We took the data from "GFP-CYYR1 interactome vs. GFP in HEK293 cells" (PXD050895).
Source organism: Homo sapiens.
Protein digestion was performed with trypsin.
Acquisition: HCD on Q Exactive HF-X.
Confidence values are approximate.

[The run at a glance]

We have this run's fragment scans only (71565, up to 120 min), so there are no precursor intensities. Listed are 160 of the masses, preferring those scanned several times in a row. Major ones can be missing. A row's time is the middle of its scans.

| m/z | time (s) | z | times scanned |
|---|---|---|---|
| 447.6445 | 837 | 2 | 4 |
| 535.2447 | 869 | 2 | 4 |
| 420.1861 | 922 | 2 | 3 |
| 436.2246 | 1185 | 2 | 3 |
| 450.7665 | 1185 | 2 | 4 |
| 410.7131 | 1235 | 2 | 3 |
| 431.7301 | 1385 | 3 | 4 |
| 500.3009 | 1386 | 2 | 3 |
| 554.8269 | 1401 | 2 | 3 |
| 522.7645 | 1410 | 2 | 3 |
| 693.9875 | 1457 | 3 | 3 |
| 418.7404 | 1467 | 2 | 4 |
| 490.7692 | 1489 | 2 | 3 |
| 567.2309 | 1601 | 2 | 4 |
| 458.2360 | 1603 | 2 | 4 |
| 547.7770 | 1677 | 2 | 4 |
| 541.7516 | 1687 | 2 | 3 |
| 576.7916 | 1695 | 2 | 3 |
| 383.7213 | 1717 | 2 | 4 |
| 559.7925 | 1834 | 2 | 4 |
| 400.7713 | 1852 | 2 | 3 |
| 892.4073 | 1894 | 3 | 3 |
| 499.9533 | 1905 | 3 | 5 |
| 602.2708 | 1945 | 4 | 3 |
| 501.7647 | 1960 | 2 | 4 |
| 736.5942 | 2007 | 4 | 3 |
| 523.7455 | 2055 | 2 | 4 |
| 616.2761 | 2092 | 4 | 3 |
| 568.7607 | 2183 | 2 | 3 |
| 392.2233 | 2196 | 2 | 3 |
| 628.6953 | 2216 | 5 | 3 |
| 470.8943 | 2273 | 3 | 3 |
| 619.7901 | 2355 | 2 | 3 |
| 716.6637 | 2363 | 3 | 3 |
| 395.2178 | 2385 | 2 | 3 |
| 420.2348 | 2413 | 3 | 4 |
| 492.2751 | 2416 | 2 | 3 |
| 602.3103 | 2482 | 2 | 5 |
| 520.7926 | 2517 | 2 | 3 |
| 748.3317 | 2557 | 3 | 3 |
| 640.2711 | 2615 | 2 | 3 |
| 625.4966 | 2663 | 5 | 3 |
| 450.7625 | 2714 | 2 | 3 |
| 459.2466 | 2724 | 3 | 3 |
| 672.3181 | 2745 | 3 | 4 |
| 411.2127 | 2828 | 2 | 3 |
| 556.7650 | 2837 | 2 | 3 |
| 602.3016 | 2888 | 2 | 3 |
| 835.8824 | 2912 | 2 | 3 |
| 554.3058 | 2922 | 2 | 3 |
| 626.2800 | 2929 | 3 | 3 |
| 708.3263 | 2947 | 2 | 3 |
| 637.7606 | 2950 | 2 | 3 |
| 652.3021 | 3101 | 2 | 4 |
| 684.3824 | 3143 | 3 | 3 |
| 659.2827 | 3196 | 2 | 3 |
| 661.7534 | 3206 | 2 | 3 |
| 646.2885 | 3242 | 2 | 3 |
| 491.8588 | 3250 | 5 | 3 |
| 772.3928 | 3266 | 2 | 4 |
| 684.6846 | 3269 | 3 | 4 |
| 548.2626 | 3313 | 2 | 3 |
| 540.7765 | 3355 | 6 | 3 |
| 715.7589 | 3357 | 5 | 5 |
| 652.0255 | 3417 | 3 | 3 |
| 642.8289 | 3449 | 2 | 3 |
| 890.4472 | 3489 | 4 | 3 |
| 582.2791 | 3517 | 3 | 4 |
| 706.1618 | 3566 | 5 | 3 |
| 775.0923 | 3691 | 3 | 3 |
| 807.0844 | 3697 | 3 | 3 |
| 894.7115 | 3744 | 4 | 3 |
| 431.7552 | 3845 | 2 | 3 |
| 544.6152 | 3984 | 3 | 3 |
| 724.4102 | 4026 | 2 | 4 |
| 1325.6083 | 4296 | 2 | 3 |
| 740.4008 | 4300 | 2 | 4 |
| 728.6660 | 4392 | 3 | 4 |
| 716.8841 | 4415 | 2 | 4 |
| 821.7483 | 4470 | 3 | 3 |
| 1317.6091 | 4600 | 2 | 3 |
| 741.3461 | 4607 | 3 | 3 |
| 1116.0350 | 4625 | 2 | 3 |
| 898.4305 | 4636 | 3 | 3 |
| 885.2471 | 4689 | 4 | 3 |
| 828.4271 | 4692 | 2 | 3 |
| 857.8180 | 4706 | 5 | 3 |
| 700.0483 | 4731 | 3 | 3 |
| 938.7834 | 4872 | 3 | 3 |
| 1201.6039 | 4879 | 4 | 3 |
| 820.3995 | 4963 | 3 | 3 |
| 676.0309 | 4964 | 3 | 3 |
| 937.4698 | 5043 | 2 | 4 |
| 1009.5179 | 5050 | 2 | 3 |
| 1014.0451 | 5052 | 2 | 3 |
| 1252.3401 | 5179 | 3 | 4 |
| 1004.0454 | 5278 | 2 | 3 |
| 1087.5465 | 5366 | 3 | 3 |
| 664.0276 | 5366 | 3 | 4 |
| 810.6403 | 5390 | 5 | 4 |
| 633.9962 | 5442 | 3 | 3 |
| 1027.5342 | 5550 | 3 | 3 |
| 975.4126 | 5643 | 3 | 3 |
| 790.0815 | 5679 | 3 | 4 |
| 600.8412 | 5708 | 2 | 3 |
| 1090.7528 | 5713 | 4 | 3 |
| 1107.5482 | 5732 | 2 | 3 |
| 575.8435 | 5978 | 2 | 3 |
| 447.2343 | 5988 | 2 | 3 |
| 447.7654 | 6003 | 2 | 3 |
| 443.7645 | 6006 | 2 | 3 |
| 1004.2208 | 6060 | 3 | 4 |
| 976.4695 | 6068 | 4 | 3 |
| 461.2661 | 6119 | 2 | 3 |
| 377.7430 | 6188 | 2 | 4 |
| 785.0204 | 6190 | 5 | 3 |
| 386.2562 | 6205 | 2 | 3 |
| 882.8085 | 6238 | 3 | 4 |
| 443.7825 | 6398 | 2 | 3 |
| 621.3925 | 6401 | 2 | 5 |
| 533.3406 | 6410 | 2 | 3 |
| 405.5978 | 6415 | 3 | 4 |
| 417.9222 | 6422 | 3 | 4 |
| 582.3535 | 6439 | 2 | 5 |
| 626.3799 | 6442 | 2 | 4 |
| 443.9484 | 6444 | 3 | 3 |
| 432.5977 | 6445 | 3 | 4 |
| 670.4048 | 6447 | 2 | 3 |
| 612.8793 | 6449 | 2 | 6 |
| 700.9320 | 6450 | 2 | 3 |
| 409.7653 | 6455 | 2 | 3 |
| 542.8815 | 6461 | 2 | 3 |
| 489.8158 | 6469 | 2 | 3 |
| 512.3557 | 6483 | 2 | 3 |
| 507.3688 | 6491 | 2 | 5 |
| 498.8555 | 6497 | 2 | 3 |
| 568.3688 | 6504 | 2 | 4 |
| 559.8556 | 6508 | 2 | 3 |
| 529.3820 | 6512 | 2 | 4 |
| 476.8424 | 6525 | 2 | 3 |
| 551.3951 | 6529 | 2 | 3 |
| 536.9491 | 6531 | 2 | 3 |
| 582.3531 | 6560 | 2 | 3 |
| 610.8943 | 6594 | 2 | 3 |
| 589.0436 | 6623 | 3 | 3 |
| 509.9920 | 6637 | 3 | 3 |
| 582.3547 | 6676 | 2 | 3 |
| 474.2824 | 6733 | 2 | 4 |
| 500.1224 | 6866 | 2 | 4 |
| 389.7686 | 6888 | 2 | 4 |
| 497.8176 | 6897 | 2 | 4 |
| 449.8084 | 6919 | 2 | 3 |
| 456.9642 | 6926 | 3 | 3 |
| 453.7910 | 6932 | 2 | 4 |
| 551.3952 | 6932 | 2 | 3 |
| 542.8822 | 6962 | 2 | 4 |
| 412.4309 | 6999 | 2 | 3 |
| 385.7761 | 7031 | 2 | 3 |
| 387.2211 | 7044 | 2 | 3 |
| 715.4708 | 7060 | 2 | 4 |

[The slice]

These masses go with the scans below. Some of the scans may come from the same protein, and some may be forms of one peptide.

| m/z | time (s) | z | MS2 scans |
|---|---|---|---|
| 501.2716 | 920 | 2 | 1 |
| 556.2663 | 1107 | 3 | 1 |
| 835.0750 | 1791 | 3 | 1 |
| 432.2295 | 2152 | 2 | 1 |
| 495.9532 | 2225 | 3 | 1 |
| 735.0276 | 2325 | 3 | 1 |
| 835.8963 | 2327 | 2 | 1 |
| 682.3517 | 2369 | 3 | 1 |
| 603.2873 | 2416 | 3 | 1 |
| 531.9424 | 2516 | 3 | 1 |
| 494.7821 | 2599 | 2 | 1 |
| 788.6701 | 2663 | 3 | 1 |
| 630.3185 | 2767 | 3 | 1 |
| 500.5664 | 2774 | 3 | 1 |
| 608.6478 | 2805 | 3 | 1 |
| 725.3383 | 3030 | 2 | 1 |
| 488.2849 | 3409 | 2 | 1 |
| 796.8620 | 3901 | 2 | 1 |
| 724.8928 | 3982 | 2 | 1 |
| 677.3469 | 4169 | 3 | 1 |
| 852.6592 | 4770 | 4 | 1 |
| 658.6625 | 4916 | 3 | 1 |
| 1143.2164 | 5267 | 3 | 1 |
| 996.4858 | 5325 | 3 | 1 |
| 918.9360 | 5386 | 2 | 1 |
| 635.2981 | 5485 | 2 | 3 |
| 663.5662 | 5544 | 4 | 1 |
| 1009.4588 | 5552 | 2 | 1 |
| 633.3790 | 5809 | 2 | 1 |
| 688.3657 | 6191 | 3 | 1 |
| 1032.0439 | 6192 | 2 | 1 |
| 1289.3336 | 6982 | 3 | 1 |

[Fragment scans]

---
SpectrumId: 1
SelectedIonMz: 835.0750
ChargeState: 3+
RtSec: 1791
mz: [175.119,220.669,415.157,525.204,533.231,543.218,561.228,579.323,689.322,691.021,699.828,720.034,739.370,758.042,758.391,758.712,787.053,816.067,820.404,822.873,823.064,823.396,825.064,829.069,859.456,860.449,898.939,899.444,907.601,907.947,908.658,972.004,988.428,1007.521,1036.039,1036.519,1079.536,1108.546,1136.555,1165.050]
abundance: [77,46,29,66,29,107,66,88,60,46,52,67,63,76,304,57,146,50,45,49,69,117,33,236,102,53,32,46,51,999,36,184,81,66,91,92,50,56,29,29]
Peak labels: y1 +R (175.119); y8 (859.456); y11^2+ +AAR (579.323); y15^2+ (758.391); y18^2+ +PSD (907.947); y19^2+ +K (972.004); y20^2+ +A (1007.521); y21^2+ +G (1036.039); y22^2+ +S (1079.536); y24^2+ +GG (1136.555); y24^3+ (758.042); y25^3+ +S (787.053); y26^3+ +S (816.067); b8 (561.228); b9 +K (689.322); b12 +PSD (988.428); b19^2+ (822.873); b26^2+ (1165.050); y18-H2O^2+ (898.939); y18-NH3^2+ (899.444); b6-H2O (415.157); b8-H2O (543.218); a8 (533.231); prec-H2O^3+ (829.069)
Proposed sequence: GSSGGSGAKPSDAASEAARPATSTLNR
Confidence: 90%
Protein: Eukaryotic translation initiation factor 4 gamma 1 (EIF4G1, Q04637)

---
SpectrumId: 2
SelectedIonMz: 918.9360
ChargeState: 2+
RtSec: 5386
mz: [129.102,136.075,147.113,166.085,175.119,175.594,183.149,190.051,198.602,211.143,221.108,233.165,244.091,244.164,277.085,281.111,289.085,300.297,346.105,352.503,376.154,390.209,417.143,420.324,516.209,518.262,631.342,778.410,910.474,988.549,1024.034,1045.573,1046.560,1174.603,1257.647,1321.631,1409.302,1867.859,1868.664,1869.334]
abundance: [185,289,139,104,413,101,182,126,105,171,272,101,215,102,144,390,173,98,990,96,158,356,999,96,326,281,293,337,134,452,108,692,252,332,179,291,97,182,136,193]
Peak labels: y1 +R (175.119); y3 +SQ (390.209); y4 +Q (518.262); y5 +L (631.342); y6 +F (778.410); y8 +PL (988.549); y9 +G (1045.573); y10 +E (1174.603); y11 +M(ox) (1321.631); b2 +(ac)-MD (289.085); b3 +G (346.105); b4 +A (417.143); b5 +V (516.209); y11-CH4SO (1257.647); int PL-CO (183.149); int PL (211.143); int DGA (244.091); int M(ox)E (277.085); int VM(ox)E (376.154)
Proposed sequence: (ac)-MDGAVM(ox)EGPLFLQSQR
Confidence: 99%
Protein: Docking protein 1 (DOK1, Q99704)

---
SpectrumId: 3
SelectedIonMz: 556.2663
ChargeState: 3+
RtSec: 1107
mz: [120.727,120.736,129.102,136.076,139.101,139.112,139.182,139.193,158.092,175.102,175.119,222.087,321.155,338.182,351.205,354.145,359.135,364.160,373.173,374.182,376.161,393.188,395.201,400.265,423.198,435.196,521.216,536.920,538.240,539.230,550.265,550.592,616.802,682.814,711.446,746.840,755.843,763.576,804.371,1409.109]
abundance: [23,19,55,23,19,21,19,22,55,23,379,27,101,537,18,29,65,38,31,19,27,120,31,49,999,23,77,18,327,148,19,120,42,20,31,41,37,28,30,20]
Peak labels: y1 +R (175.119); y5^2+ (351.205); y11^2+ (616.802); y13^2+ +YD (755.843); b3 +RYD (435.196); b12^2+ (682.814); b13^2+ +Q (746.840); y1-NH3 (158.092); prec-H2O^3+ (550.265); prec-NH3^3+ (550.592); imm Y (136.076)
Proposed sequence: RYDSNSGGEREIQR
Confidence: 90%
Protein: 26S proteasome regulatory subunit 4 (PSMC1, P62191)

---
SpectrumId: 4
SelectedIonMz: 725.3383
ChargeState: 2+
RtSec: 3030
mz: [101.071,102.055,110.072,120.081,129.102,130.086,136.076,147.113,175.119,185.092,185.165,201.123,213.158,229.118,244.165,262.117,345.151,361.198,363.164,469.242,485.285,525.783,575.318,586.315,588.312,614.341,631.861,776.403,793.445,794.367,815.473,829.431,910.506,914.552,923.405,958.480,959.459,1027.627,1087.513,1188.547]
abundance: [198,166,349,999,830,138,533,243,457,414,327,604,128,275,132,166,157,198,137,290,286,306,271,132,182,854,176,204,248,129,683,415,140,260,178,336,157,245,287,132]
Peak labels: y1 +R (175.119); y2 +W (361.198); y5 +PGV (614.341); y7 +SQ (829.431); y8 +E (958.480); y9 +E (1087.513); y10 +T (1188.547); b3 +GGF (262.117); b4 +T (363.164); b4-H2O (345.151); imm Q (101.071); imm E (102.055); imm F (120.081)
Proposed sequence: GGFTEESQPGVWR
Confidence: 99%
Protein: E3 ubiquitin-protein ligase pellino homolog 2 (PELI2, Q9HAT8)

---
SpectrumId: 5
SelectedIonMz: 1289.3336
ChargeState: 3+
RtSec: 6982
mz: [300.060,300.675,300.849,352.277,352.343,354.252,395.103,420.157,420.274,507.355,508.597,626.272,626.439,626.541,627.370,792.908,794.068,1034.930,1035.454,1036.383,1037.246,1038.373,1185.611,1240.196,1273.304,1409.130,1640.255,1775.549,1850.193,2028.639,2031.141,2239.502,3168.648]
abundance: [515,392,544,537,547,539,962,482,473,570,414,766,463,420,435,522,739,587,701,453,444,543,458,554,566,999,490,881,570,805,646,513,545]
Peak labels: none made
Proposed sequence: none found

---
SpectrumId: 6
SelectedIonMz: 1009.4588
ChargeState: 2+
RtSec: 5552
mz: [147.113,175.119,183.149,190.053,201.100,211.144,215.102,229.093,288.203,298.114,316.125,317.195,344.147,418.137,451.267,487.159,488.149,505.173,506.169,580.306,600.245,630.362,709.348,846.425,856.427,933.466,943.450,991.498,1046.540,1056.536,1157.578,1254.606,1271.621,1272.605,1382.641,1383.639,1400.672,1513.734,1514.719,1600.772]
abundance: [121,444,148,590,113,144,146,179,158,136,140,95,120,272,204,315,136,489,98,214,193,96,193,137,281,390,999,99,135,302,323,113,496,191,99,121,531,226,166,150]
Peak labels: y1 +R (175.119); y2 +I (288.203); y3 +Y (451.267); y4 +E (580.306); y5 +E (709.348); y6 +F (856.427); y7 +S (943.450); y8 +I (1056.536); y9 +T (1157.578); y10 +N (1271.621); y11 +E (1400.672); y12 +L (1513.734); y13 +S (1600.772); b1 +(ac)-M(ox) (190.053); b3 +NN (418.137); b4 +S (505.173); y10-NH3 (1254.606); y11-H2O (1382.641); y11-NH3 (1383.639); b4-H2O (487.159); b4-NH3 (488.149); b5-H2O (600.245); int NN-CO (201.100); int NN (229.093); int NNS-H2O (298.114); int NNS (316.125)
Proposed sequence: (ac)-M(ox)NNSLENTISFEEYIR
Confidence: 99%
Protein: Transcriptional regulator QRICH1 (QRICH1, Q2TAL8)

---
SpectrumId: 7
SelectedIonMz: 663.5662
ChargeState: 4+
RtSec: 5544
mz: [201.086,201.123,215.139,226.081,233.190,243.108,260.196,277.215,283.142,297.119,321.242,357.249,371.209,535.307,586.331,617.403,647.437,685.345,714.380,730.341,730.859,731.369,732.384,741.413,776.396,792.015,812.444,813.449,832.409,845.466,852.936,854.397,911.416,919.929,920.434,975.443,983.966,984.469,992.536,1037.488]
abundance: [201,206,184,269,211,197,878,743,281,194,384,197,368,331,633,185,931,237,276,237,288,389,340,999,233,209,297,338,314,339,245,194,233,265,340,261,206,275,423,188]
Peak labels: y2 +IK (260.196); y14^2+ (919.929); y15^2+ +Q (983.966); b2 +QN (243.108); y11-H2O^2+ (714.380); y14-NH3^2+ (911.416); y15-NH3^2+ (975.443); b2-NH3 (226.081); b3-NH3 (297.119); y14^2+ M+1 (920.434); y15^2+ M+1 (984.469)
Proposed sequence: QNAEELQDFMRDLENWEKDIK
Confidence: 60%
Protein: RNA polymerase II-associated protein 3 (RPAP3, Q9H6T3), if the peptide is right

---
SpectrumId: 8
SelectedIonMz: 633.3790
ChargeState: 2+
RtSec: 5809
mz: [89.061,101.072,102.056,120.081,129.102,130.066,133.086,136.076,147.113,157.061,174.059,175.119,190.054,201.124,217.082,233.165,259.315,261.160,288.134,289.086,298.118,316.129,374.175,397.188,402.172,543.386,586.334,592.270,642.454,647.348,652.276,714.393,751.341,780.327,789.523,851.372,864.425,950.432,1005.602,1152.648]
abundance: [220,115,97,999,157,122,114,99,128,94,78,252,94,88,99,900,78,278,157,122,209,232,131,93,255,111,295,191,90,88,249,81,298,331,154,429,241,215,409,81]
Peak labels: y1 +K (147.113); y5 (543.386); y6 +V (642.454); y7 +F (789.523); y9 +SE (1005.602); b2 +LF (261.160); y1-H2O (129.102); a2 (233.165); imm E (102.056); imm F (120.081)
Proposed sequence: LFSEFVLALVK
Confidence: 99%
Protein: RWD domain-containing protein 3 (RWDD3, Q9Y3V2)

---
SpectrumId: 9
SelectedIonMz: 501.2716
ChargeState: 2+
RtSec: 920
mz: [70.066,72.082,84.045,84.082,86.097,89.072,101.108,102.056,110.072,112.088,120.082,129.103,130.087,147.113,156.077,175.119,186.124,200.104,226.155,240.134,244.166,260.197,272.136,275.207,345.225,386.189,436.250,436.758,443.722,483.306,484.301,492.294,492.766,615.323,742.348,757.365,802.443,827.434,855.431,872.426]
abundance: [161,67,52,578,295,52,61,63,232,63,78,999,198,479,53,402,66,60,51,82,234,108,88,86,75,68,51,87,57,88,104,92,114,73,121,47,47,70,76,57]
Peak labels: none made
Proposed sequence: none found

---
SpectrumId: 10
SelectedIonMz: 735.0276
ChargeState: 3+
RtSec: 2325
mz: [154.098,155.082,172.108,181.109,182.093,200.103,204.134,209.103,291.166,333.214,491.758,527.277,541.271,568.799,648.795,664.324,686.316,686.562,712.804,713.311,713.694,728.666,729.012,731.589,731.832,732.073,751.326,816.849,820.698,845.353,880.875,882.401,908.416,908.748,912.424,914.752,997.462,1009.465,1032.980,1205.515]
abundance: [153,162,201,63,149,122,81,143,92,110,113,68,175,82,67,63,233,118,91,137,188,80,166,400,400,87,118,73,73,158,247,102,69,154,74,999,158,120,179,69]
Peak labels: y8 (908.416); y9 +T (1009.465); b10^2+ (541.271); y14-NH3^2+ (731.832); prec-CH4SO^3+ (713.694)
Proposed sequence: IRDPNQGGKDITEEIM(ox)SGAR
Confidence: 60%
Protein: Eukaryotic translation initiation factor 4 gamma 1 (EIF4G1, Q04637), if the peptide is right

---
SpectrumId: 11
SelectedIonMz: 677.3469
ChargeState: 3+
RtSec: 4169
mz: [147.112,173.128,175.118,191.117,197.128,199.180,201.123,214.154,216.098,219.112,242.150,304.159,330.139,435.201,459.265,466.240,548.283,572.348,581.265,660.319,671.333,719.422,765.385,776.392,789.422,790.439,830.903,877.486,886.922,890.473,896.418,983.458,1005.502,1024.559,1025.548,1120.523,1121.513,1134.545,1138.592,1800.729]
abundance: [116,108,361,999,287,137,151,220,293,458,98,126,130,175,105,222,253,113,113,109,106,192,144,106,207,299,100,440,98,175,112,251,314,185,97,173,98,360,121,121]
Peak labels: y1 +R (175.118); y4 +SGF (466.240); y5 +D (581.265); y7 +AI (765.385); y8 +M (896.418); y9 +S (983.458); y10 +H (1120.523); y15^2+ (830.903); b2 +QL (242.150); b12-NH3^2+ (660.319); a2 (214.154); prec-H2O^3+ (671.333)
Proposed sequence: QLQDAQILHSMAIDSGFR
Confidence: 90%
Protein: tRNA wybutosine-synthesizing protein 3 homolog (TYW3, Q6IPR3)

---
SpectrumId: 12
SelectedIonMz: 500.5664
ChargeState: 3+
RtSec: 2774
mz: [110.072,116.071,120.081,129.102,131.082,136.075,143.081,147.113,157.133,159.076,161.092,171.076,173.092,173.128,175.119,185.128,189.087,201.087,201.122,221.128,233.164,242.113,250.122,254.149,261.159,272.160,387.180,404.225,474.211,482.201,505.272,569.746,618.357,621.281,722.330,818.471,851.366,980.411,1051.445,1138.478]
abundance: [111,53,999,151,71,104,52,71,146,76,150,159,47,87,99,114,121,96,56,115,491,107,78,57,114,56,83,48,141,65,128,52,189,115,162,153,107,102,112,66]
Peak labels: y1 +K (147.113); y2 +C (250.122); y3 +H (387.180); y4 +S (474.211); y5 +F (621.281); y6 +T (722.330); y7 +E (851.366); y8 +E (980.411); y9 +A (1051.445); y10 +S (1138.478); y10^2+ (569.746); b2 +LF (261.159); y1-H2O (129.102); y8-NH3^2+ (482.201); a2 (233.164); int SA-CO (131.082); int SA (159.076); int TS-CO (161.092); int TS-H2O (171.076); int AE-CO (173.092); int TS (189.087); int AE (201.087); imm H (110.072); imm F (120.081)
Proposed sequence: LFTSAEETFSHCK
Confidence: 99%
Protein: Protein arginine N-methyltransferase 3 (PRMT3, O60678)

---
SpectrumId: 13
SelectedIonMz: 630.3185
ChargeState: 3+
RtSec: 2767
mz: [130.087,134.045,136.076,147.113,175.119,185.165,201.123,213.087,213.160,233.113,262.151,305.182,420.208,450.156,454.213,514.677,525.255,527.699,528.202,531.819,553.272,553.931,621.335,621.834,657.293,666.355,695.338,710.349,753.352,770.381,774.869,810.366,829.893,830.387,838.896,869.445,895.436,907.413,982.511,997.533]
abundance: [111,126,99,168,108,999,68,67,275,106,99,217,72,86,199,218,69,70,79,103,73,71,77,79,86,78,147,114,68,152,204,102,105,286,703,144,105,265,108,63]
Peak labels: y1 +K (147.113); y3 +GT (305.182); y4 +D (420.208); y6 +FQ (695.338); y7 +D (810.366); y8 +P (907.413); y8^2+ (454.213); y13^2+ (710.349); y14^2+ +E (774.869); y15^2+ +Q (838.896); y16^2+ +I (895.436); b2 +VI (213.160); b8 (869.445); y1-NH3 (130.087); y15-H2O^2+ (829.893); y15-NH3^2+ (830.387); b6-NH3 (666.355); a2 (185.165); int PD (213.087)
Proposed sequence: VIQEGRGELPDFQDGTK
Confidence: 99%
Protein: AH receptor-interacting protein (AIP, O00170)

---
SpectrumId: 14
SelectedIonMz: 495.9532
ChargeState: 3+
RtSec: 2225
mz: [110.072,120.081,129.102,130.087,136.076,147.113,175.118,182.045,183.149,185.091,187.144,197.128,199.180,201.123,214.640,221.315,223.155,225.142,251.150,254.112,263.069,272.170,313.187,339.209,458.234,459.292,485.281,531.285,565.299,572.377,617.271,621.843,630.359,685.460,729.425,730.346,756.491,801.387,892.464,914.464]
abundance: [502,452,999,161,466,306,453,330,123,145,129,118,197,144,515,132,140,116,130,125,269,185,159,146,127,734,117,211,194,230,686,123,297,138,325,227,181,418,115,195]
Peak labels: y1 +K (147.113); y4 +PSK (459.292); y5 +I (572.377); y6 +I (685.460); y7 +A (756.491); b5 (617.271); b6 +I (730.346); b7 +A (801.387); b8 +I (914.464); y1-H2O (129.102); y1-NH3 (130.087); int PSK (313.187)
Proposed sequence: RVCEEIAIIPSKK
Confidence: 99%
Protein: Small ribosomal subunit protein eS17 (RPS17, P08708)

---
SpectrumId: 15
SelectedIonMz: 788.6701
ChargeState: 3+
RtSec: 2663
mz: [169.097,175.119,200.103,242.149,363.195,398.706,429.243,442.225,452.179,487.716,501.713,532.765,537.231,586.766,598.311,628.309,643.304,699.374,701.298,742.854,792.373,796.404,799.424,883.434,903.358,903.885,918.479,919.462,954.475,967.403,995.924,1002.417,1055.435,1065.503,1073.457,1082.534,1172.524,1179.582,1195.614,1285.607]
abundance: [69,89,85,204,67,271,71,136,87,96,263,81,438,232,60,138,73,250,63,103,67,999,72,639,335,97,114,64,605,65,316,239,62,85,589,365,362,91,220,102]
Peak labels: none made
Proposed sequence: unknown

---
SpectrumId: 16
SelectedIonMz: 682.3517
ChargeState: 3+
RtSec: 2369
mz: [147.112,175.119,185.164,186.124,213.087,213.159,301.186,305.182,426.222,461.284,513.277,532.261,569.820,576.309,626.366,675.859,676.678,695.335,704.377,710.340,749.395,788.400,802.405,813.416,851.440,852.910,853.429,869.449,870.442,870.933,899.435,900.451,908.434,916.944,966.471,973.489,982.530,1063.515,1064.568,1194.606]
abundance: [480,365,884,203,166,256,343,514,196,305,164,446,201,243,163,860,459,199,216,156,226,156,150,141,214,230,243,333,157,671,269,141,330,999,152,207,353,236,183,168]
Against scan 13, the neutral mass is about 156.10 Da heavier. Recurring here: scan 13's y1, y3, y6 and y13^2+.
Peak labels: y1 +K (147.112); y3 +GT (305.182); y6 +FQD (695.335); y13^2+ (710.340); b5 (626.366); b9^2+ (513.277); b10^2+ +L (569.820); b12^2+ +PD (675.859); b13^2+ +F (749.395); b14^2+ +Q (813.416); b15^2+ +D (870.933); b16^2+ +G (899.435); prec-NH3^3+ (676.678)
Proposed sequence: RVIQEGRGELPDFQDGTK
Confidence: 99%
Protein: AH receptor-interacting protein (AIP, O00170)

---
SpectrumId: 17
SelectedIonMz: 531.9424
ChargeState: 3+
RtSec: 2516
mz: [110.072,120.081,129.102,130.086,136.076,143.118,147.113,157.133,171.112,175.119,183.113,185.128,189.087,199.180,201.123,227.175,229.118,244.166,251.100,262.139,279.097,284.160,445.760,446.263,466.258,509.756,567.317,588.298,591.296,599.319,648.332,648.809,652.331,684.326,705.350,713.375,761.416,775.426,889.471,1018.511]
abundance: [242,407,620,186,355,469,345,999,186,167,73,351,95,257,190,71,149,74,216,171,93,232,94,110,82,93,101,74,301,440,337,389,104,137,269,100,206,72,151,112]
Peak labels: y1 +K (147.113); y2 +D (262.139); y4 +AL (446.263); y7 +SNK (775.426); y8 +N (889.471); y9 +E (1018.511); y9^2+ (509.756); y10^2+ +Y (591.296); y11^2+ +D (648.809); b2 +AL (185.128); b6 (705.350); y1-H2O (129.102); y1-NH3 (130.086); a2 (157.133); int LI-CO (199.180); int ID-CO (201.123); int LI (227.175); int ID (229.118); int DY-CO (251.100); int DY (279.097); imm Y (136.076)
Proposed sequence: ALIDYENSNKALDK
Confidence: 99%
Protein: Sorting nexin-5 (SNX5, Q9Y5X3)

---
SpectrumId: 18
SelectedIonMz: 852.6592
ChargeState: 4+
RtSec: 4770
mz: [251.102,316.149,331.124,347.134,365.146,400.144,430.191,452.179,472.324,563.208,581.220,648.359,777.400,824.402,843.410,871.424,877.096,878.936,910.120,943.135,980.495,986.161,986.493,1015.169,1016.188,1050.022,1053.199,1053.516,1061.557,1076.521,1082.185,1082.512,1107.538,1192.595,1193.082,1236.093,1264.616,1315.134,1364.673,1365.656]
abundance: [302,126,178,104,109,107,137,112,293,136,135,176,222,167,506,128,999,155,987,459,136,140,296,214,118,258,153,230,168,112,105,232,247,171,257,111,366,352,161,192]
Peak labels: y4 (472.324); y10^2+ (648.359); y12^2+ +EE (777.400); y17^2+ (1050.022); y18^2+ +D (1107.538); y20^2+ +GL (1192.595); y21^2+ +S (1236.093); y21^3+ (824.402); y22^2+ +G (1264.616); y22^3+ (843.410); y23^2+ +T (1315.134); y23^3+ (877.096); y24^2+ +V (1364.673); y24^3+ (910.120); y25^3+ +V (943.135); y26^3+ +E (986.161); y27^3+ +S (1015.169); y28^3+ +N (1053.199); y29^3+ +S (1082.185); b2 +YS (251.102); b3 +N (365.146); b4 +S (452.179); b5 +E (581.220); b3-H2O (347.134); b5-H2O (563.208); int SEV (316.149); int NSE (331.124); int NSEV (430.191); y26^3+ M+1 (986.493); y29^3+ M+1 (1082.512)
Proposed sequence: YSNSEVVTGSGLDSQKSDEEYRELFDLALR
Confidence: 99%
Protein: Cytoplasmic FMR1-interacting protein 2 (CYFIP2, Q96F07)

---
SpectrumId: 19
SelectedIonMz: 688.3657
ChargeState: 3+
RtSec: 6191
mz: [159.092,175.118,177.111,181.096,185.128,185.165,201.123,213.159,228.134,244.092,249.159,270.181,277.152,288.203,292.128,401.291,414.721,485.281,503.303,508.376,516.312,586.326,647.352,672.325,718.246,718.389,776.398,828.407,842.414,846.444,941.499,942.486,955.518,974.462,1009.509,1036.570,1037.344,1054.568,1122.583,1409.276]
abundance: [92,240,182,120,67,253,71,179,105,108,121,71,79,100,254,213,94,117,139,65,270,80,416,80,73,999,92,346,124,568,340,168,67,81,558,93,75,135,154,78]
Peak labels: y1 +R (175.118); y2 +I (288.203); y4 +DI (516.312); y5 +M (647.352); y6 +A (718.389); y7 +Q (846.444); y8 +Y (1009.509); b2 +VL (213.159); b3 +G (270.181); b8 (828.407); b9 +I (941.499); b10 +L (1054.568); y7-H2O^2+ (414.721); b10-H2O (1036.570); a2 (185.165); int DQ (244.092); int LY-CO (249.159); int LY (277.152); int YQ (292.128)
Proposed sequence: VLGVDQSEILYQAMDIIR
Confidence: 99%
Protein: Protein arginine N-methyltransferase 3 (PRMT3, O60678)

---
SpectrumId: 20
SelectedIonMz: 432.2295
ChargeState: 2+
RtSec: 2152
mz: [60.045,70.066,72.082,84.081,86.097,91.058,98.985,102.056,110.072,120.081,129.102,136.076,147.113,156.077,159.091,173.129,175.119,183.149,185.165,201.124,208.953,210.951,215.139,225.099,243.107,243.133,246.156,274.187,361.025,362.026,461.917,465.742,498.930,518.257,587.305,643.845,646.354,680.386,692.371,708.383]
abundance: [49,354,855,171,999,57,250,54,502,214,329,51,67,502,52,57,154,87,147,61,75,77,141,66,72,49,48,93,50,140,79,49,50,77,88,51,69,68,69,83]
Peak labels: y1 +H (156.077); y2 +S (243.107); b6 (708.383); y2-H2O (225.099); y4-H2O^2+ (243.133); a6 (680.386); imm S (60.045); imm L/I (86.097); imm H (110.072); imm F (120.081)
Proposed sequence: FRGIFSH
Confidence: 85%
Protein: AH receptor-interacting protein (AIP, O00170)

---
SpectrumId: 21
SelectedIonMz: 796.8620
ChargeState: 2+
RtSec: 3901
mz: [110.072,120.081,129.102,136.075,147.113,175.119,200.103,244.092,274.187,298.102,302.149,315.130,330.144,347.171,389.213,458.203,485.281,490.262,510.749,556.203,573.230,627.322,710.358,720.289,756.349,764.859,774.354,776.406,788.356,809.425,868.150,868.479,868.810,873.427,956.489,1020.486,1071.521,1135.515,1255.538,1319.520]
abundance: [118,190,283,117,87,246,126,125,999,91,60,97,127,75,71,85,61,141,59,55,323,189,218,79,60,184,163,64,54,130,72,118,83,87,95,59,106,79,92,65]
Peak labels: y1 +R (175.119); y2 +V (274.187); y3 +D (389.213); y4 +T (490.262); y5 +H (627.322); y6 +M(ox) (774.354); y7 +V (873.427); y8 +F (1020.486); y8^2+ (510.749); y9 +D (1135.515); b3 +(pyro)-QFA (330.144); b4 +Q (458.203); b5 +D (573.230); b6 +F (720.289); b11 (1319.520); y6-CH4SO (710.358); y6-H2O (756.349); y7-CH4SO (809.425); y8-CH4SO (956.489); y9-CH4SO (1071.521); b5-NH3 (556.203); b11-CH4SO (1255.538); a3 (302.149); prec-CH4SO^2+ (764.859); prec-NH3^2+ (788.356); int AQ (200.103); int QD (244.092); int AQD (315.130); int FAQ (347.171); imm H (110.072); imm F (120.081)
Proposed sequence: (pyro)-QFAQDFVM(ox)HTDVR
Confidence: 99%
Protein: Protein arginine N-methyltransferase 3 (PRMT3, O60678)

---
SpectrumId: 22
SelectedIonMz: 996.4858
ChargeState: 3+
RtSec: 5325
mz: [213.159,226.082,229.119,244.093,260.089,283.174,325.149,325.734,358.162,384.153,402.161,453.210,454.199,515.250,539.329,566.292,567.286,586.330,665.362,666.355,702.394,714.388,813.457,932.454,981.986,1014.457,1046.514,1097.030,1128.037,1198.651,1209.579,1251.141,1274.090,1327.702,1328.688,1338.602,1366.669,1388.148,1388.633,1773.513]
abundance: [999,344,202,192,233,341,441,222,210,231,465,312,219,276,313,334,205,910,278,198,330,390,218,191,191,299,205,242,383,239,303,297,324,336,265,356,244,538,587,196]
Peak labels: y16^2+ (932.454); y17^2+ +V (981.986); y18^2+ +E (1046.514); y19^2+ +Y (1128.037); y20^2+ +Y (1209.579); y21^2+ +E (1274.090); y22^2+ +E (1338.602); y23^2+ +V (1388.148); b2 +LV (213.159); int VEE (358.162)
Proposed sequence: LVVEEYYEVLDHCSSILNKYDDNVK
Confidence: 90%
Protein: AH receptor-interacting protein (AIP, O00170)

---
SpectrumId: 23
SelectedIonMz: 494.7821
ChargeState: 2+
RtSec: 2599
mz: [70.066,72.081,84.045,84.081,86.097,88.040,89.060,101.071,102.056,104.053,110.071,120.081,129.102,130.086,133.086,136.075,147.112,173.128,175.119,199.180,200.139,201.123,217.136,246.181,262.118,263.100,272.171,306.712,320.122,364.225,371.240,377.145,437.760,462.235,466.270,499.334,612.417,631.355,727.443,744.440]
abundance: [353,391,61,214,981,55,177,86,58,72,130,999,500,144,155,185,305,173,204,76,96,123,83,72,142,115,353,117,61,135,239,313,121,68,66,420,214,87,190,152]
Peak labels: y1 +R (175.119); y2 +P (272.171); y3 +V (371.240); y4 +K (499.334); y5 +I (612.417); y5^2+ (306.712); y6 +D (727.443); y6^2+ (364.225); y7^2+ +F (437.760); y8^2+ +G (466.270); b3 +GGF (262.118); b4 +D (377.145); int FD (263.100); int GFD (320.122); imm P (70.066); imm V (72.081); imm K-NH3 (84.081); imm L/I (86.097); imm D (88.040); imm F (120.081)
Proposed sequence: GGFDIKVPR
Confidence: 99%
Protein: Cytoplasmic FMR1-interacting protein 2 (CYFIP2, Q96F07)

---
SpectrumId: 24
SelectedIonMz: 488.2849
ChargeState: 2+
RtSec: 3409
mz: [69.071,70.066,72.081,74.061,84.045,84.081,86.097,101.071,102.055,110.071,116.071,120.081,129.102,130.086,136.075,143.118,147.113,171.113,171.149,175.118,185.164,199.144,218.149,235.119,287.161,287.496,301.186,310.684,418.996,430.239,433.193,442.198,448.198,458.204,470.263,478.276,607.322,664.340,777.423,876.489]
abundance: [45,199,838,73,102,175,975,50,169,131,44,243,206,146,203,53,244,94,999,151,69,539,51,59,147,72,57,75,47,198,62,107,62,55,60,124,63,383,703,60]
Peak labels: y1 +R (175.118); y4 +FGV (478.276); y5 +E (607.322); y6 +G (664.340); y7 +L (777.423); y8 +V (876.489); b2 +VV (199.144); y8-NH3^2+ (430.239); a2 (171.149); int LG-CO (143.118); int LG (171.113); imm V (72.081); imm E-H2O (84.045); imm L/I (86.097); imm E (102.055); imm F (120.081)
Proposed sequence: VVLGEFGVR
Confidence: 99%
Protein: DNA-directed RNA polymerases I and III subunit RPAC1 (POLR1C, O15160)

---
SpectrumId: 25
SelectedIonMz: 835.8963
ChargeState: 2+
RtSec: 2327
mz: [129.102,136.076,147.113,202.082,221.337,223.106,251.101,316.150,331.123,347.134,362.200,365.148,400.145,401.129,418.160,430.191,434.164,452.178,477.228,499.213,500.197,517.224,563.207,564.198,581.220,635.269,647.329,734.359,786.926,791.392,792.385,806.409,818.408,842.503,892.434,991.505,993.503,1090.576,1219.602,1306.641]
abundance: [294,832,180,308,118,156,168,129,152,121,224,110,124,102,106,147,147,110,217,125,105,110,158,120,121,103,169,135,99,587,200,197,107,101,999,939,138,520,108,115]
Against scan 18, this peptide measures about 1736.83 Da lighter. Recurring here: scan 18's b2, b3, b4 and b5.
Peak labels: y1 +K (147.113); y3 +SQ (362.200); y4 +D (477.228); y6 +GL (647.329); y7 +S (734.359); y8 +G (791.392); y9 +T (892.434); y10 +V (991.505); y11 +V (1090.576); y12 +E (1219.602); y13 +S (1306.641); b2 +YS (251.101); b3 +N (365.148); b4 +S (452.178); b5 +E (581.220); y1-H2O (129.102); b3-H2O (347.134); b4-H2O (434.164); b5-H2O (563.207); b5-NH3 (564.198); a2 (223.106); int SN (202.082); int SEV (316.150); int NSE (331.123); int NSEV (430.191); imm Y (136.076)
Proposed sequence: YSNSEVVTGSGLDSQK
Confidence: 99%
Protein: Cytoplasmic FMR1-interacting protein 2 (CYFIP2, Q96F07)

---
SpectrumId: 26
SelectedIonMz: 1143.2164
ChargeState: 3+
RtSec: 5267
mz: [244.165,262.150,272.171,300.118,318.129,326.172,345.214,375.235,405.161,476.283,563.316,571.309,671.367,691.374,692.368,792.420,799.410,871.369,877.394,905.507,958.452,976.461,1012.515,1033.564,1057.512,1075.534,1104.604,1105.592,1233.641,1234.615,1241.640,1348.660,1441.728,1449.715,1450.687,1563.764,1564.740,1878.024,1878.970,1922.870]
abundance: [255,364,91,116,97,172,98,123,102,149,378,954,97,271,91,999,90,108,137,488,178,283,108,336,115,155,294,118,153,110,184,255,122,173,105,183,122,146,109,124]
Peak labels: y2 +SR (262.150); y3 +I (375.235); y4 +T (476.283); y5 +S (563.316); y6 +Q (691.374); y7 +T (792.420); y8 +I (905.507); y9 +Q (1033.564); y10 +A (1104.604); y11 +E (1233.641); y12 +D (1348.660); y13 +T (1449.715); y14 +N (1563.764); b3 +STE (318.129); b4 +S (405.161); b8 (877.394); b9 +V (976.461); b10 +V (1075.534); b3-H2O (300.118); b9-H2O (958.452); b10-H2O (1057.512); int PID (326.172)
Proposed sequence: STESPIDFVVTDTISGSQNTDEAQITQSTISR
Confidence: 99%
Protein: E3 ubiquitin-protein ligase pellino homolog 2 (PELI2, Q9HAT8)

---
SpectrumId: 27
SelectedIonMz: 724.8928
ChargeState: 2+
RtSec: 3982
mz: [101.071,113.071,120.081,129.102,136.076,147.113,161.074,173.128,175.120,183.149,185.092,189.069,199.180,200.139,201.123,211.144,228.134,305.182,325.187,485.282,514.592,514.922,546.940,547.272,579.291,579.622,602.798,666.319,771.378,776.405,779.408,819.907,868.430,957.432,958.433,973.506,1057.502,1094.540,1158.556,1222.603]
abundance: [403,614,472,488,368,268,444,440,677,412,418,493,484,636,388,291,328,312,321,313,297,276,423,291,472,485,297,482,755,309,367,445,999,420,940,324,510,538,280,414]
Peak labels: y1 +R (175.120); y5 (666.319); y6 +L (779.408); y9 +SDL (1094.540); y10 +Q (1222.603); y10-H2O^2+ (602.798); a2 (199.180); imm Q (101.071); imm F (120.081)
Proposed sequence: ILQSDLLFEQSR
Confidence: 90%
Protein: tRNA-specific adenosine deaminase 1 (ADAT1, Q9BUB4)

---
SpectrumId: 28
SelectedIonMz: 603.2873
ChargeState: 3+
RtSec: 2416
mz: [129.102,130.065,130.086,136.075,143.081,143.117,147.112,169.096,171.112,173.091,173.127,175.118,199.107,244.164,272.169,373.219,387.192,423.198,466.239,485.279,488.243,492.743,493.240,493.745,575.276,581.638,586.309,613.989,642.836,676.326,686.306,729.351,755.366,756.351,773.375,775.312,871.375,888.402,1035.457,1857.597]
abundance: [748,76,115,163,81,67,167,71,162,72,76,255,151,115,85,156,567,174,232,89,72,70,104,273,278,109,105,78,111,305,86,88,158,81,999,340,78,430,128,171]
Peak labels: y1 +R (175.118); y2 +P (272.169); y3 +T (373.219); y4 +D (488.243); y5 +S (575.276); y6 +T (676.326); y7 +P (773.375); y7^2+ (387.192); b7 (775.312); b8 +L (888.402); b9 +F (1035.457); y7-H2O (755.366); y7-NH3 (756.351); b8-NH3 (871.375); int PT-CO (171.112); int PT (199.107)
Proposed sequence: KNSSQDDLFPTSDTPR
Confidence: 99%
Protein: RNA polymerase II-associated protein 3 (RPAP3, Q9H6T3)

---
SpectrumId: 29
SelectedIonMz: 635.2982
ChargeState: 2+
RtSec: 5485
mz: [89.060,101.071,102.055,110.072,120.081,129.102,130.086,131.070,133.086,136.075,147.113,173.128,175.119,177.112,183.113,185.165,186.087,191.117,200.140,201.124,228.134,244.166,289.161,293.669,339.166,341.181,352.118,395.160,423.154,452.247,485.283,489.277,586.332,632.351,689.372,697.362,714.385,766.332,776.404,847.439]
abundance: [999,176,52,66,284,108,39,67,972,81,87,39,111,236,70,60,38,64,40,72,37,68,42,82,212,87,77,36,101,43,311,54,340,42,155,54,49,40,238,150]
Peak labels: none made
Proposed sequence: no reliable match

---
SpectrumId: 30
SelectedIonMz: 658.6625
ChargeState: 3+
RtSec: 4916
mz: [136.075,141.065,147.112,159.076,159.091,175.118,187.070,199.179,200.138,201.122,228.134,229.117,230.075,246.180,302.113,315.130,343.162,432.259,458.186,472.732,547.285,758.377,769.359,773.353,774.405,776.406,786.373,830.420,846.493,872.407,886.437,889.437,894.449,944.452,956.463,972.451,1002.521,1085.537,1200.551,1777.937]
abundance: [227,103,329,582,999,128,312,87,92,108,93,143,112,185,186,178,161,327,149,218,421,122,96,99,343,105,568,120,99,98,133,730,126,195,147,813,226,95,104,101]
Peak labels: y1 +K (147.112); y2 +V (246.180); y3 +W (432.259); y4 +D (547.285); y6 +NI (774.405); y7 +D (889.437); y8 +L (1002.521); y13^2+ (830.420); y14^2+ +Q (894.449); b2 +DA (187.070); b3 +Q (315.130); b7 (786.373); b8 +W (972.451); b9 +L (1085.537); b10 +D (1200.551); y7-NH3 (872.407); a2 (159.076); a7 (758.377); a8 (944.452); int NI-CO (200.138); int LD-CO (201.122); int NI (228.134); int LD (229.117); int DN (230.075); int DW (302.113); int LDN (343.162); int DNID (458.186); imm W (159.091)
Proposed sequence: DAQIRDSWLDNIDWVK
Confidence: 99%
Protein: CD2 antigen cytoplasmic tail-binding protein 2 (CD2BP2, O95400)

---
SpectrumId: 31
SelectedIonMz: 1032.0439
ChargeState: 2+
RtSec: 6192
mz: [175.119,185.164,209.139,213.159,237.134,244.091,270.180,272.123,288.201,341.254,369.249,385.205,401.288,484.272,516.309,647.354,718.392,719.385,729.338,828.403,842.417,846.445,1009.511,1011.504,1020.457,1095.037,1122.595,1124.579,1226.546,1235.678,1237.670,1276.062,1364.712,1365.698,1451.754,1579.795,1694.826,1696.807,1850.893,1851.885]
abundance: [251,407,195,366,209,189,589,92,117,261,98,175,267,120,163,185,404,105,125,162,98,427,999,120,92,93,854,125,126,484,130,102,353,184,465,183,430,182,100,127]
The same neutral mass as scan 19, in a different charge state and at about the same time. Recurring here: scan 19's b8, y1, y2, y4, y5, y6, y7 and y8.
Peak labels: y1 +R (175.119); y2 +I (288.201); y3 +I (401.288); y4 +D (516.309); y5 +M (647.354); y6 +A (718.392); y7 +Q (846.445); y8 +Y (1009.511); y9 +L (1122.595); y10 +I (1235.678); y11 +E (1364.712); y12 +S (1451.754); y13 +Q (1579.795); y14 +D (1694.826); b2 +VL (213.159); b3 +G (270.180); b4 +V (369.249); b5 +D (484.272); b8 +QSE (828.403); a2 (185.164); a4 (341.254); int DQ (244.091); int GVD (272.123); int LGVD (385.205)
Proposed sequence: VLGVDQSEILYQAMDIIR
Confidence: 99%
Protein: Protein arginine N-methyltransferase 3 (PRMT3, O60678)

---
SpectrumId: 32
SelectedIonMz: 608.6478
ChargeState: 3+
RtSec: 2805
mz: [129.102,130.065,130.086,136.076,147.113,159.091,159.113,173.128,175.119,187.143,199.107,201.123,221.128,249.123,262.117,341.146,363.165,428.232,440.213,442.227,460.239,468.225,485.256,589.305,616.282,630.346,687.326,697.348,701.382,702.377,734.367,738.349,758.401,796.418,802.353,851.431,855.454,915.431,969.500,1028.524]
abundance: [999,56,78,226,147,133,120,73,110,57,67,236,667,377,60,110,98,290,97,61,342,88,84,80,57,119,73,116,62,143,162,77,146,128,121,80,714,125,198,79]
Peak labels: y1 +K (147.113); y5 (616.282); y6 +A (687.326); y7 +D (802.353); y8 +L (915.431); y9 +L (1028.524); y13^2+ (734.367); b6 (697.348); b7 +V (796.418); y1-H2O (129.102); y1-NH3 (130.086); y8-CH4SO (851.431); b13-NH3^2+ (738.349); a2 (201.123)
Proposed sequence: DLKPENVLLDAHM(ox)NAK
Confidence: 99%
Protein: 5'-AMP-activated protein kinase catalytic subunit alpha-2 (PRKAA2, P54646) (or a close relative)

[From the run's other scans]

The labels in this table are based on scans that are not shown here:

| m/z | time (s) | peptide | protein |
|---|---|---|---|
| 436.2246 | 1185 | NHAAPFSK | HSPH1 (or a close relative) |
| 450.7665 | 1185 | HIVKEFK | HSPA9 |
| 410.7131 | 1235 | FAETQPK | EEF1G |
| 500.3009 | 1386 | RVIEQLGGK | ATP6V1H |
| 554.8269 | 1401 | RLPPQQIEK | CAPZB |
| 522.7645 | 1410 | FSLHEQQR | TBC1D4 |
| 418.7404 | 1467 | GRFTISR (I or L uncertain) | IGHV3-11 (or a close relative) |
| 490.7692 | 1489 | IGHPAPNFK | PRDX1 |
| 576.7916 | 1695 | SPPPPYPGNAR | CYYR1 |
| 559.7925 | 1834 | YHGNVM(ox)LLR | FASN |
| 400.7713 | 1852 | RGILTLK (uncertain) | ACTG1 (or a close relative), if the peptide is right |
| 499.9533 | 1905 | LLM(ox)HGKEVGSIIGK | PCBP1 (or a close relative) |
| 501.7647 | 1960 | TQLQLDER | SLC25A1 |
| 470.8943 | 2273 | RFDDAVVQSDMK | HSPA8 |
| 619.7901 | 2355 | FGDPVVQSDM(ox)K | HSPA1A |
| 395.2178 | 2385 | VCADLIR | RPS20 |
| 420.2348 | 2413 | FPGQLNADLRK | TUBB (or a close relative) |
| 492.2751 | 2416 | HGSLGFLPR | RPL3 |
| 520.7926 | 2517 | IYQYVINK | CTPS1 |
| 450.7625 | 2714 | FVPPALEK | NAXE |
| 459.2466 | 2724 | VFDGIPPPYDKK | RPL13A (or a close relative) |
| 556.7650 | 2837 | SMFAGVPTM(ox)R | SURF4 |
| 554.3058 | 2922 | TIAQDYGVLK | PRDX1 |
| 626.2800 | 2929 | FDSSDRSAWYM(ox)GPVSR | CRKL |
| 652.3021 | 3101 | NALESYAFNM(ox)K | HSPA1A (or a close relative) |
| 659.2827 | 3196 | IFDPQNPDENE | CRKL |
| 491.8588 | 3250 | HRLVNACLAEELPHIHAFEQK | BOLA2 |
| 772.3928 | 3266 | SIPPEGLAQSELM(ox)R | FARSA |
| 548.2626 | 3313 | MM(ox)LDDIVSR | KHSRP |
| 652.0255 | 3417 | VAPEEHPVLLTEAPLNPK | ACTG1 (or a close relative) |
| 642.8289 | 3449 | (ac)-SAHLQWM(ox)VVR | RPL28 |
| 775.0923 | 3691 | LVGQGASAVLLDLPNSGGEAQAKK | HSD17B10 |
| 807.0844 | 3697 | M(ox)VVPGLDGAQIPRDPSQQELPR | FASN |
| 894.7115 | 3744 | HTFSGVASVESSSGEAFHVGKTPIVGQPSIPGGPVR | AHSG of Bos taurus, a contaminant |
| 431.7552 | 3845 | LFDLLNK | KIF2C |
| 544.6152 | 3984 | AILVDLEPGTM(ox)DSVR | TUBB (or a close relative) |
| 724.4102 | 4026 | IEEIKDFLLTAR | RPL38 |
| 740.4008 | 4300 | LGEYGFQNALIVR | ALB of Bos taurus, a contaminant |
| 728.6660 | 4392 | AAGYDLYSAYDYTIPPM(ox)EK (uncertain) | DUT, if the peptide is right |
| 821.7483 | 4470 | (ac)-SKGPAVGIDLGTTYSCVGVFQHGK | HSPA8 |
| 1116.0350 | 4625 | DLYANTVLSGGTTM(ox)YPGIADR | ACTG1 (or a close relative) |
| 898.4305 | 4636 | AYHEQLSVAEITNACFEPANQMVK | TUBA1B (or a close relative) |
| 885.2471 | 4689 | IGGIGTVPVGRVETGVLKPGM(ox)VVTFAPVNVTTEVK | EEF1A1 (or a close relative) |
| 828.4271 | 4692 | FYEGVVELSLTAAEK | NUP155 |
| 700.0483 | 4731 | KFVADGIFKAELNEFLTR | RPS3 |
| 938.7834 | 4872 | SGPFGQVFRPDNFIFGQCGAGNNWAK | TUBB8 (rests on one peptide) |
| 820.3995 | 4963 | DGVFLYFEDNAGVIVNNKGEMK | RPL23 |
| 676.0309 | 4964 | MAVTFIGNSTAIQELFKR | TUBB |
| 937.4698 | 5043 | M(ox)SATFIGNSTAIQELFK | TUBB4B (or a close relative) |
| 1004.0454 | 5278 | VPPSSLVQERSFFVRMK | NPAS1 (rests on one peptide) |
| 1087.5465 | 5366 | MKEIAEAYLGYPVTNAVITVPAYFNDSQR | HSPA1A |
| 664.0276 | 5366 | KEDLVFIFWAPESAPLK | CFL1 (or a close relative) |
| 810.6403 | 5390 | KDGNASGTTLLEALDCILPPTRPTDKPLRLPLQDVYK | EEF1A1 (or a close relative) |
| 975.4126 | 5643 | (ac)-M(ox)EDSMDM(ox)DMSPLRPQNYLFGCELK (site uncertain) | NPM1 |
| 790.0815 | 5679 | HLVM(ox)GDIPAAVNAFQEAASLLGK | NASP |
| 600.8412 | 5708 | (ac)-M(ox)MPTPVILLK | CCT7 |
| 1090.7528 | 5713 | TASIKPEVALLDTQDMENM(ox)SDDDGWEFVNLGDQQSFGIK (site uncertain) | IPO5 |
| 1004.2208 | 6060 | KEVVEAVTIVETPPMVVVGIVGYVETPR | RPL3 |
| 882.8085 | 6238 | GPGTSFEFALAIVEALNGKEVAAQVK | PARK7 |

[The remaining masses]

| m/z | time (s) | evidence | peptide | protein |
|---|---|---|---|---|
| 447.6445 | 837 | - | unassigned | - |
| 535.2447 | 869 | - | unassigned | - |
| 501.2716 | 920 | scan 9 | unassigned | - |
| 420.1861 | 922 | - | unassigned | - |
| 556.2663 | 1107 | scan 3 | RYDSNSGGEREIQR | PSMC1 |
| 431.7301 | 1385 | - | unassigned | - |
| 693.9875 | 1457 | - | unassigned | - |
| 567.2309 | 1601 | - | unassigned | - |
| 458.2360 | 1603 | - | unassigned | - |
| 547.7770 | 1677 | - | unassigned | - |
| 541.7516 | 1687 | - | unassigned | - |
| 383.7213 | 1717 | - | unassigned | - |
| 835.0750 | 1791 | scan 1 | GSSGGSGAKPSDAASEAARPATSTLNR | EIF4G1 |
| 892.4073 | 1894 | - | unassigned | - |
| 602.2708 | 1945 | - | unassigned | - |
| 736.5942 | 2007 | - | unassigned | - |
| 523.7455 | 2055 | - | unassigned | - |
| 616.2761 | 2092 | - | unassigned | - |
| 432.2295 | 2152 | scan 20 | FRGIFSH | AIP |
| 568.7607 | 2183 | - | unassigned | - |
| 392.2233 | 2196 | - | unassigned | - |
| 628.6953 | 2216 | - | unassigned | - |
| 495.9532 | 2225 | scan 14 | RVCEEIAIIPSKK | RPS17 |
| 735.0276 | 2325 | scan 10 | IRDPNQGGKDITEEIM(ox)SGAR (uncertain) | EIF4G1, if the peptide is right |
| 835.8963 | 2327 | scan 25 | YSNSEVVTGSGLDSQK | CYFIP2 |
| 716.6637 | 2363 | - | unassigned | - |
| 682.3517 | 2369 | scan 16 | RVIQEGRGELPDFQDGTK | AIP |
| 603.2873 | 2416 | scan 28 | KNSSQDDLFPTSDTPR | RPAP3 |
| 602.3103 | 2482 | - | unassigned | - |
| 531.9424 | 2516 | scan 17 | ALIDYENSNKALDK | SNX5 |
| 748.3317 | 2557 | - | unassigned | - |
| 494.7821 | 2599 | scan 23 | GGFDIKVPR | CYFIP2 |
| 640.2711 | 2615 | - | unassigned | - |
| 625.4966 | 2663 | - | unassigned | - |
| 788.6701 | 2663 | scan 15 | unassigned | - |
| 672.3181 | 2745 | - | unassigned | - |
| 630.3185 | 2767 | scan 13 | VIQEGRGELPDFQDGTK | AIP |
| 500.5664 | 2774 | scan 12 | LFTSAEETFSHCK | PRMT3 |
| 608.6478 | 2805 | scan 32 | DLKPENVLLDAHM(ox)NAK | PRKAA2 (or a close relative) |
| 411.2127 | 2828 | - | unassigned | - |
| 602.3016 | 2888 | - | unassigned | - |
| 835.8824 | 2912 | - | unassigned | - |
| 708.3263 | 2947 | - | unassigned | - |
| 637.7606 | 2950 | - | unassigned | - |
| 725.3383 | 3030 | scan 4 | GGFTEESQPGVWR | PELI2 |
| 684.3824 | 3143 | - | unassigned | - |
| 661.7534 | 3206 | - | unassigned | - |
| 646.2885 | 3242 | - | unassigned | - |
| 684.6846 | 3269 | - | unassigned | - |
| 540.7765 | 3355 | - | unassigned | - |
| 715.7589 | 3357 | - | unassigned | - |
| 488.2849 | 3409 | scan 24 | VVLGEFGVR | POLR1C |
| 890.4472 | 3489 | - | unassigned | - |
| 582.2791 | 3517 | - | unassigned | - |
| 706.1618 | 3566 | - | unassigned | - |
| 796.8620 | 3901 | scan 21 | (pyro)-QFAQDFVM(ox)HTDVR | PRMT3 |
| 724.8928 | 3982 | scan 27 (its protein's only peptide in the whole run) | ILQSDLLFEQSR | ADAT1 (rests on one peptide) |
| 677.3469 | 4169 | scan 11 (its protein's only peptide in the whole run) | QLQDAQILHSMAIDSGFR | TYW3 (rests on one peptide) |
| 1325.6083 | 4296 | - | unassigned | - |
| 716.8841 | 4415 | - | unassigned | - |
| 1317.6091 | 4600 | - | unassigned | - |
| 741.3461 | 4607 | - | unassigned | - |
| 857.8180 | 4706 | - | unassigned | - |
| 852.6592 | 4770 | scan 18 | YSNSEVVTGSGLDSQKSDEEYRELFDLALR | CYFIP2 |
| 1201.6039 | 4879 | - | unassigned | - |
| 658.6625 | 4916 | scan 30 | DAQIRDSWLDNIDWVK | CD2BP2 |
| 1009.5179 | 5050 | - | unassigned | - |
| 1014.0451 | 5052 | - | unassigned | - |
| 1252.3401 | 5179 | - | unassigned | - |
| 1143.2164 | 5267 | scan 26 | STESPIDFVVTDTISGSQNTDEAQITQSTISR | PELI2 |
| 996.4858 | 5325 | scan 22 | LVVEEYYEVLDHCSSILNKYDDNVK | AIP |
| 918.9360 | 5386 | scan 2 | (ac)-MDGAVM(ox)EGPLFLQSQR | DOK1 |
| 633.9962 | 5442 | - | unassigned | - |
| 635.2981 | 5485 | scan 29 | unassigned | - |
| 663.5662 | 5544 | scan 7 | QNAEELQDFMRDLENWEKDIK (uncertain) | RPAP3, if the peptide is right |
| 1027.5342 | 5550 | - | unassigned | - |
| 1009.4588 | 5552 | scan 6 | (ac)-M(ox)NNSLENTISFEEYIR | QRICH1 |
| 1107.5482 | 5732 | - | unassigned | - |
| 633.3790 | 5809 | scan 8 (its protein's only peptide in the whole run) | LFSEFVLALVK | RWDD3 (rests on one peptide) |
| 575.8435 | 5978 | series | probably a PEG-type polymer or detergent, one of a series with steps of C2H4O | - |
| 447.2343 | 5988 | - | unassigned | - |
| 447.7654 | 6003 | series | probably a PEG-type polymer or detergent, one of a series with steps of C2H4O | - |
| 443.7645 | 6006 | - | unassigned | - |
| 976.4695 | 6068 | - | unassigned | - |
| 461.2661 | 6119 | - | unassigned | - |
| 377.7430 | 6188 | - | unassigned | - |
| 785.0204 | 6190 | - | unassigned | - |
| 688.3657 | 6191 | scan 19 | VLGVDQSEILYQAMDIIR | PRMT3 |
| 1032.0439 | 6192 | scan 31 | VLGVDQSEILYQAMDIIR | PRMT3 |
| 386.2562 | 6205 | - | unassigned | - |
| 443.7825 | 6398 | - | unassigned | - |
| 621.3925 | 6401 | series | probably a PEG-type polymer or detergent, one of a series with steps of C2H4O | - |
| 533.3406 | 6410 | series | probably a PEG-type polymer or detergent, one of a series with steps of C2H4O | - |
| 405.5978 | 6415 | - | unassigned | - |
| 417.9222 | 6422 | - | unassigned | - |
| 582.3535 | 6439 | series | probably a PEG-type polymer or detergent, one of a series with steps of C2H4O | - |
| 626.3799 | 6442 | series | probably a PEG-type polymer or detergent, one of a series with steps of C2H4O | - |
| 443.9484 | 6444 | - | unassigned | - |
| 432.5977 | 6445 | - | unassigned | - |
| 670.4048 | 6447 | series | probably a PEG-type polymer or detergent, one of a series with steps of C2H4O | - |
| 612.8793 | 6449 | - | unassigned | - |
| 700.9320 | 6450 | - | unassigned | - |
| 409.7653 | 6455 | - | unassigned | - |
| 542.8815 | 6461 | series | probably a PEG-type polymer or detergent, one of a series with steps of C2H4O | - |
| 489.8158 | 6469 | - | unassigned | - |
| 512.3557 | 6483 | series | probably a PEG-type polymer or detergent, one of a series with steps of C2H4O | - |
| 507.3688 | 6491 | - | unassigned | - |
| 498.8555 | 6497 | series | probably a PEG-type polymer or detergent, one of a series with steps of C2H4O | - |
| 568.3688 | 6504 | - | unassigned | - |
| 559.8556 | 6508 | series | probably a PEG-type polymer or detergent, one of a series with steps of C2H4O | - |
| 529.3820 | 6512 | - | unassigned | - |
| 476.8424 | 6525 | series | probably a PEG-type polymer or detergent, one of a series with steps of C2H4O | - |
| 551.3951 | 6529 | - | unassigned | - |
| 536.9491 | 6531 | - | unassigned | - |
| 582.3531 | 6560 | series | probably a PEG-type polymer or detergent, one of a series with steps of C2H4O | - |
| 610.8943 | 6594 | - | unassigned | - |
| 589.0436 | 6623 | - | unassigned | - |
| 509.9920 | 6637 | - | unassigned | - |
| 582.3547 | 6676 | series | probably a PEG-type polymer or detergent, one of a series with steps of C2H4O | - |
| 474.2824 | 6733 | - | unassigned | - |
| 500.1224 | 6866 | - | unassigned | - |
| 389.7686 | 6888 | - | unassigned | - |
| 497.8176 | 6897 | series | probably a PEG-type polymer or detergent, one of a series with steps of C2H4O | - |
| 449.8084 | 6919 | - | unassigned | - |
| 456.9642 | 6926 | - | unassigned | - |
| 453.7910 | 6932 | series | probably a PEG-type polymer or detergent, one of a series with steps of C2H4O | - |
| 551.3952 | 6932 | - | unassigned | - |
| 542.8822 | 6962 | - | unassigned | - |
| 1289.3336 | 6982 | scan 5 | unassigned | - |
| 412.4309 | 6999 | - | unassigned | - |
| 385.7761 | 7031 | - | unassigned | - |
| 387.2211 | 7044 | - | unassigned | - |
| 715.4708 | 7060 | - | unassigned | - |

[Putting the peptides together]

- Scans 4 and 26: 2 peptides of E3 ubiquitin-protein ligase pellino homolog 2 (PELI2, Q9HAT8). These scans cover residues 107-138 and 197-209 of its 420 residues.
- Scans 12, 19, 21 and 31: 3 peptides of Protein arginine N-methyltransferase 3 (PRMT3, O60678). These scans cover residues 56-68, 188-200 and 281-298 of its 531 residues.
- Scans 13, 16, 20 and 22: 4 peptides of AH receptor-interacting protein (AIP, O00170). These scans cover residues 16-33, 242-266 and 324-330 of its 330 residues.
- Scans 18, 23 and 25: 3 peptides of Cytoplasmic FMR1-interacting protein 2 (CYFIP2, Q96F07). These scans cover residues 366-395 and 540-548 of its 1278 residues.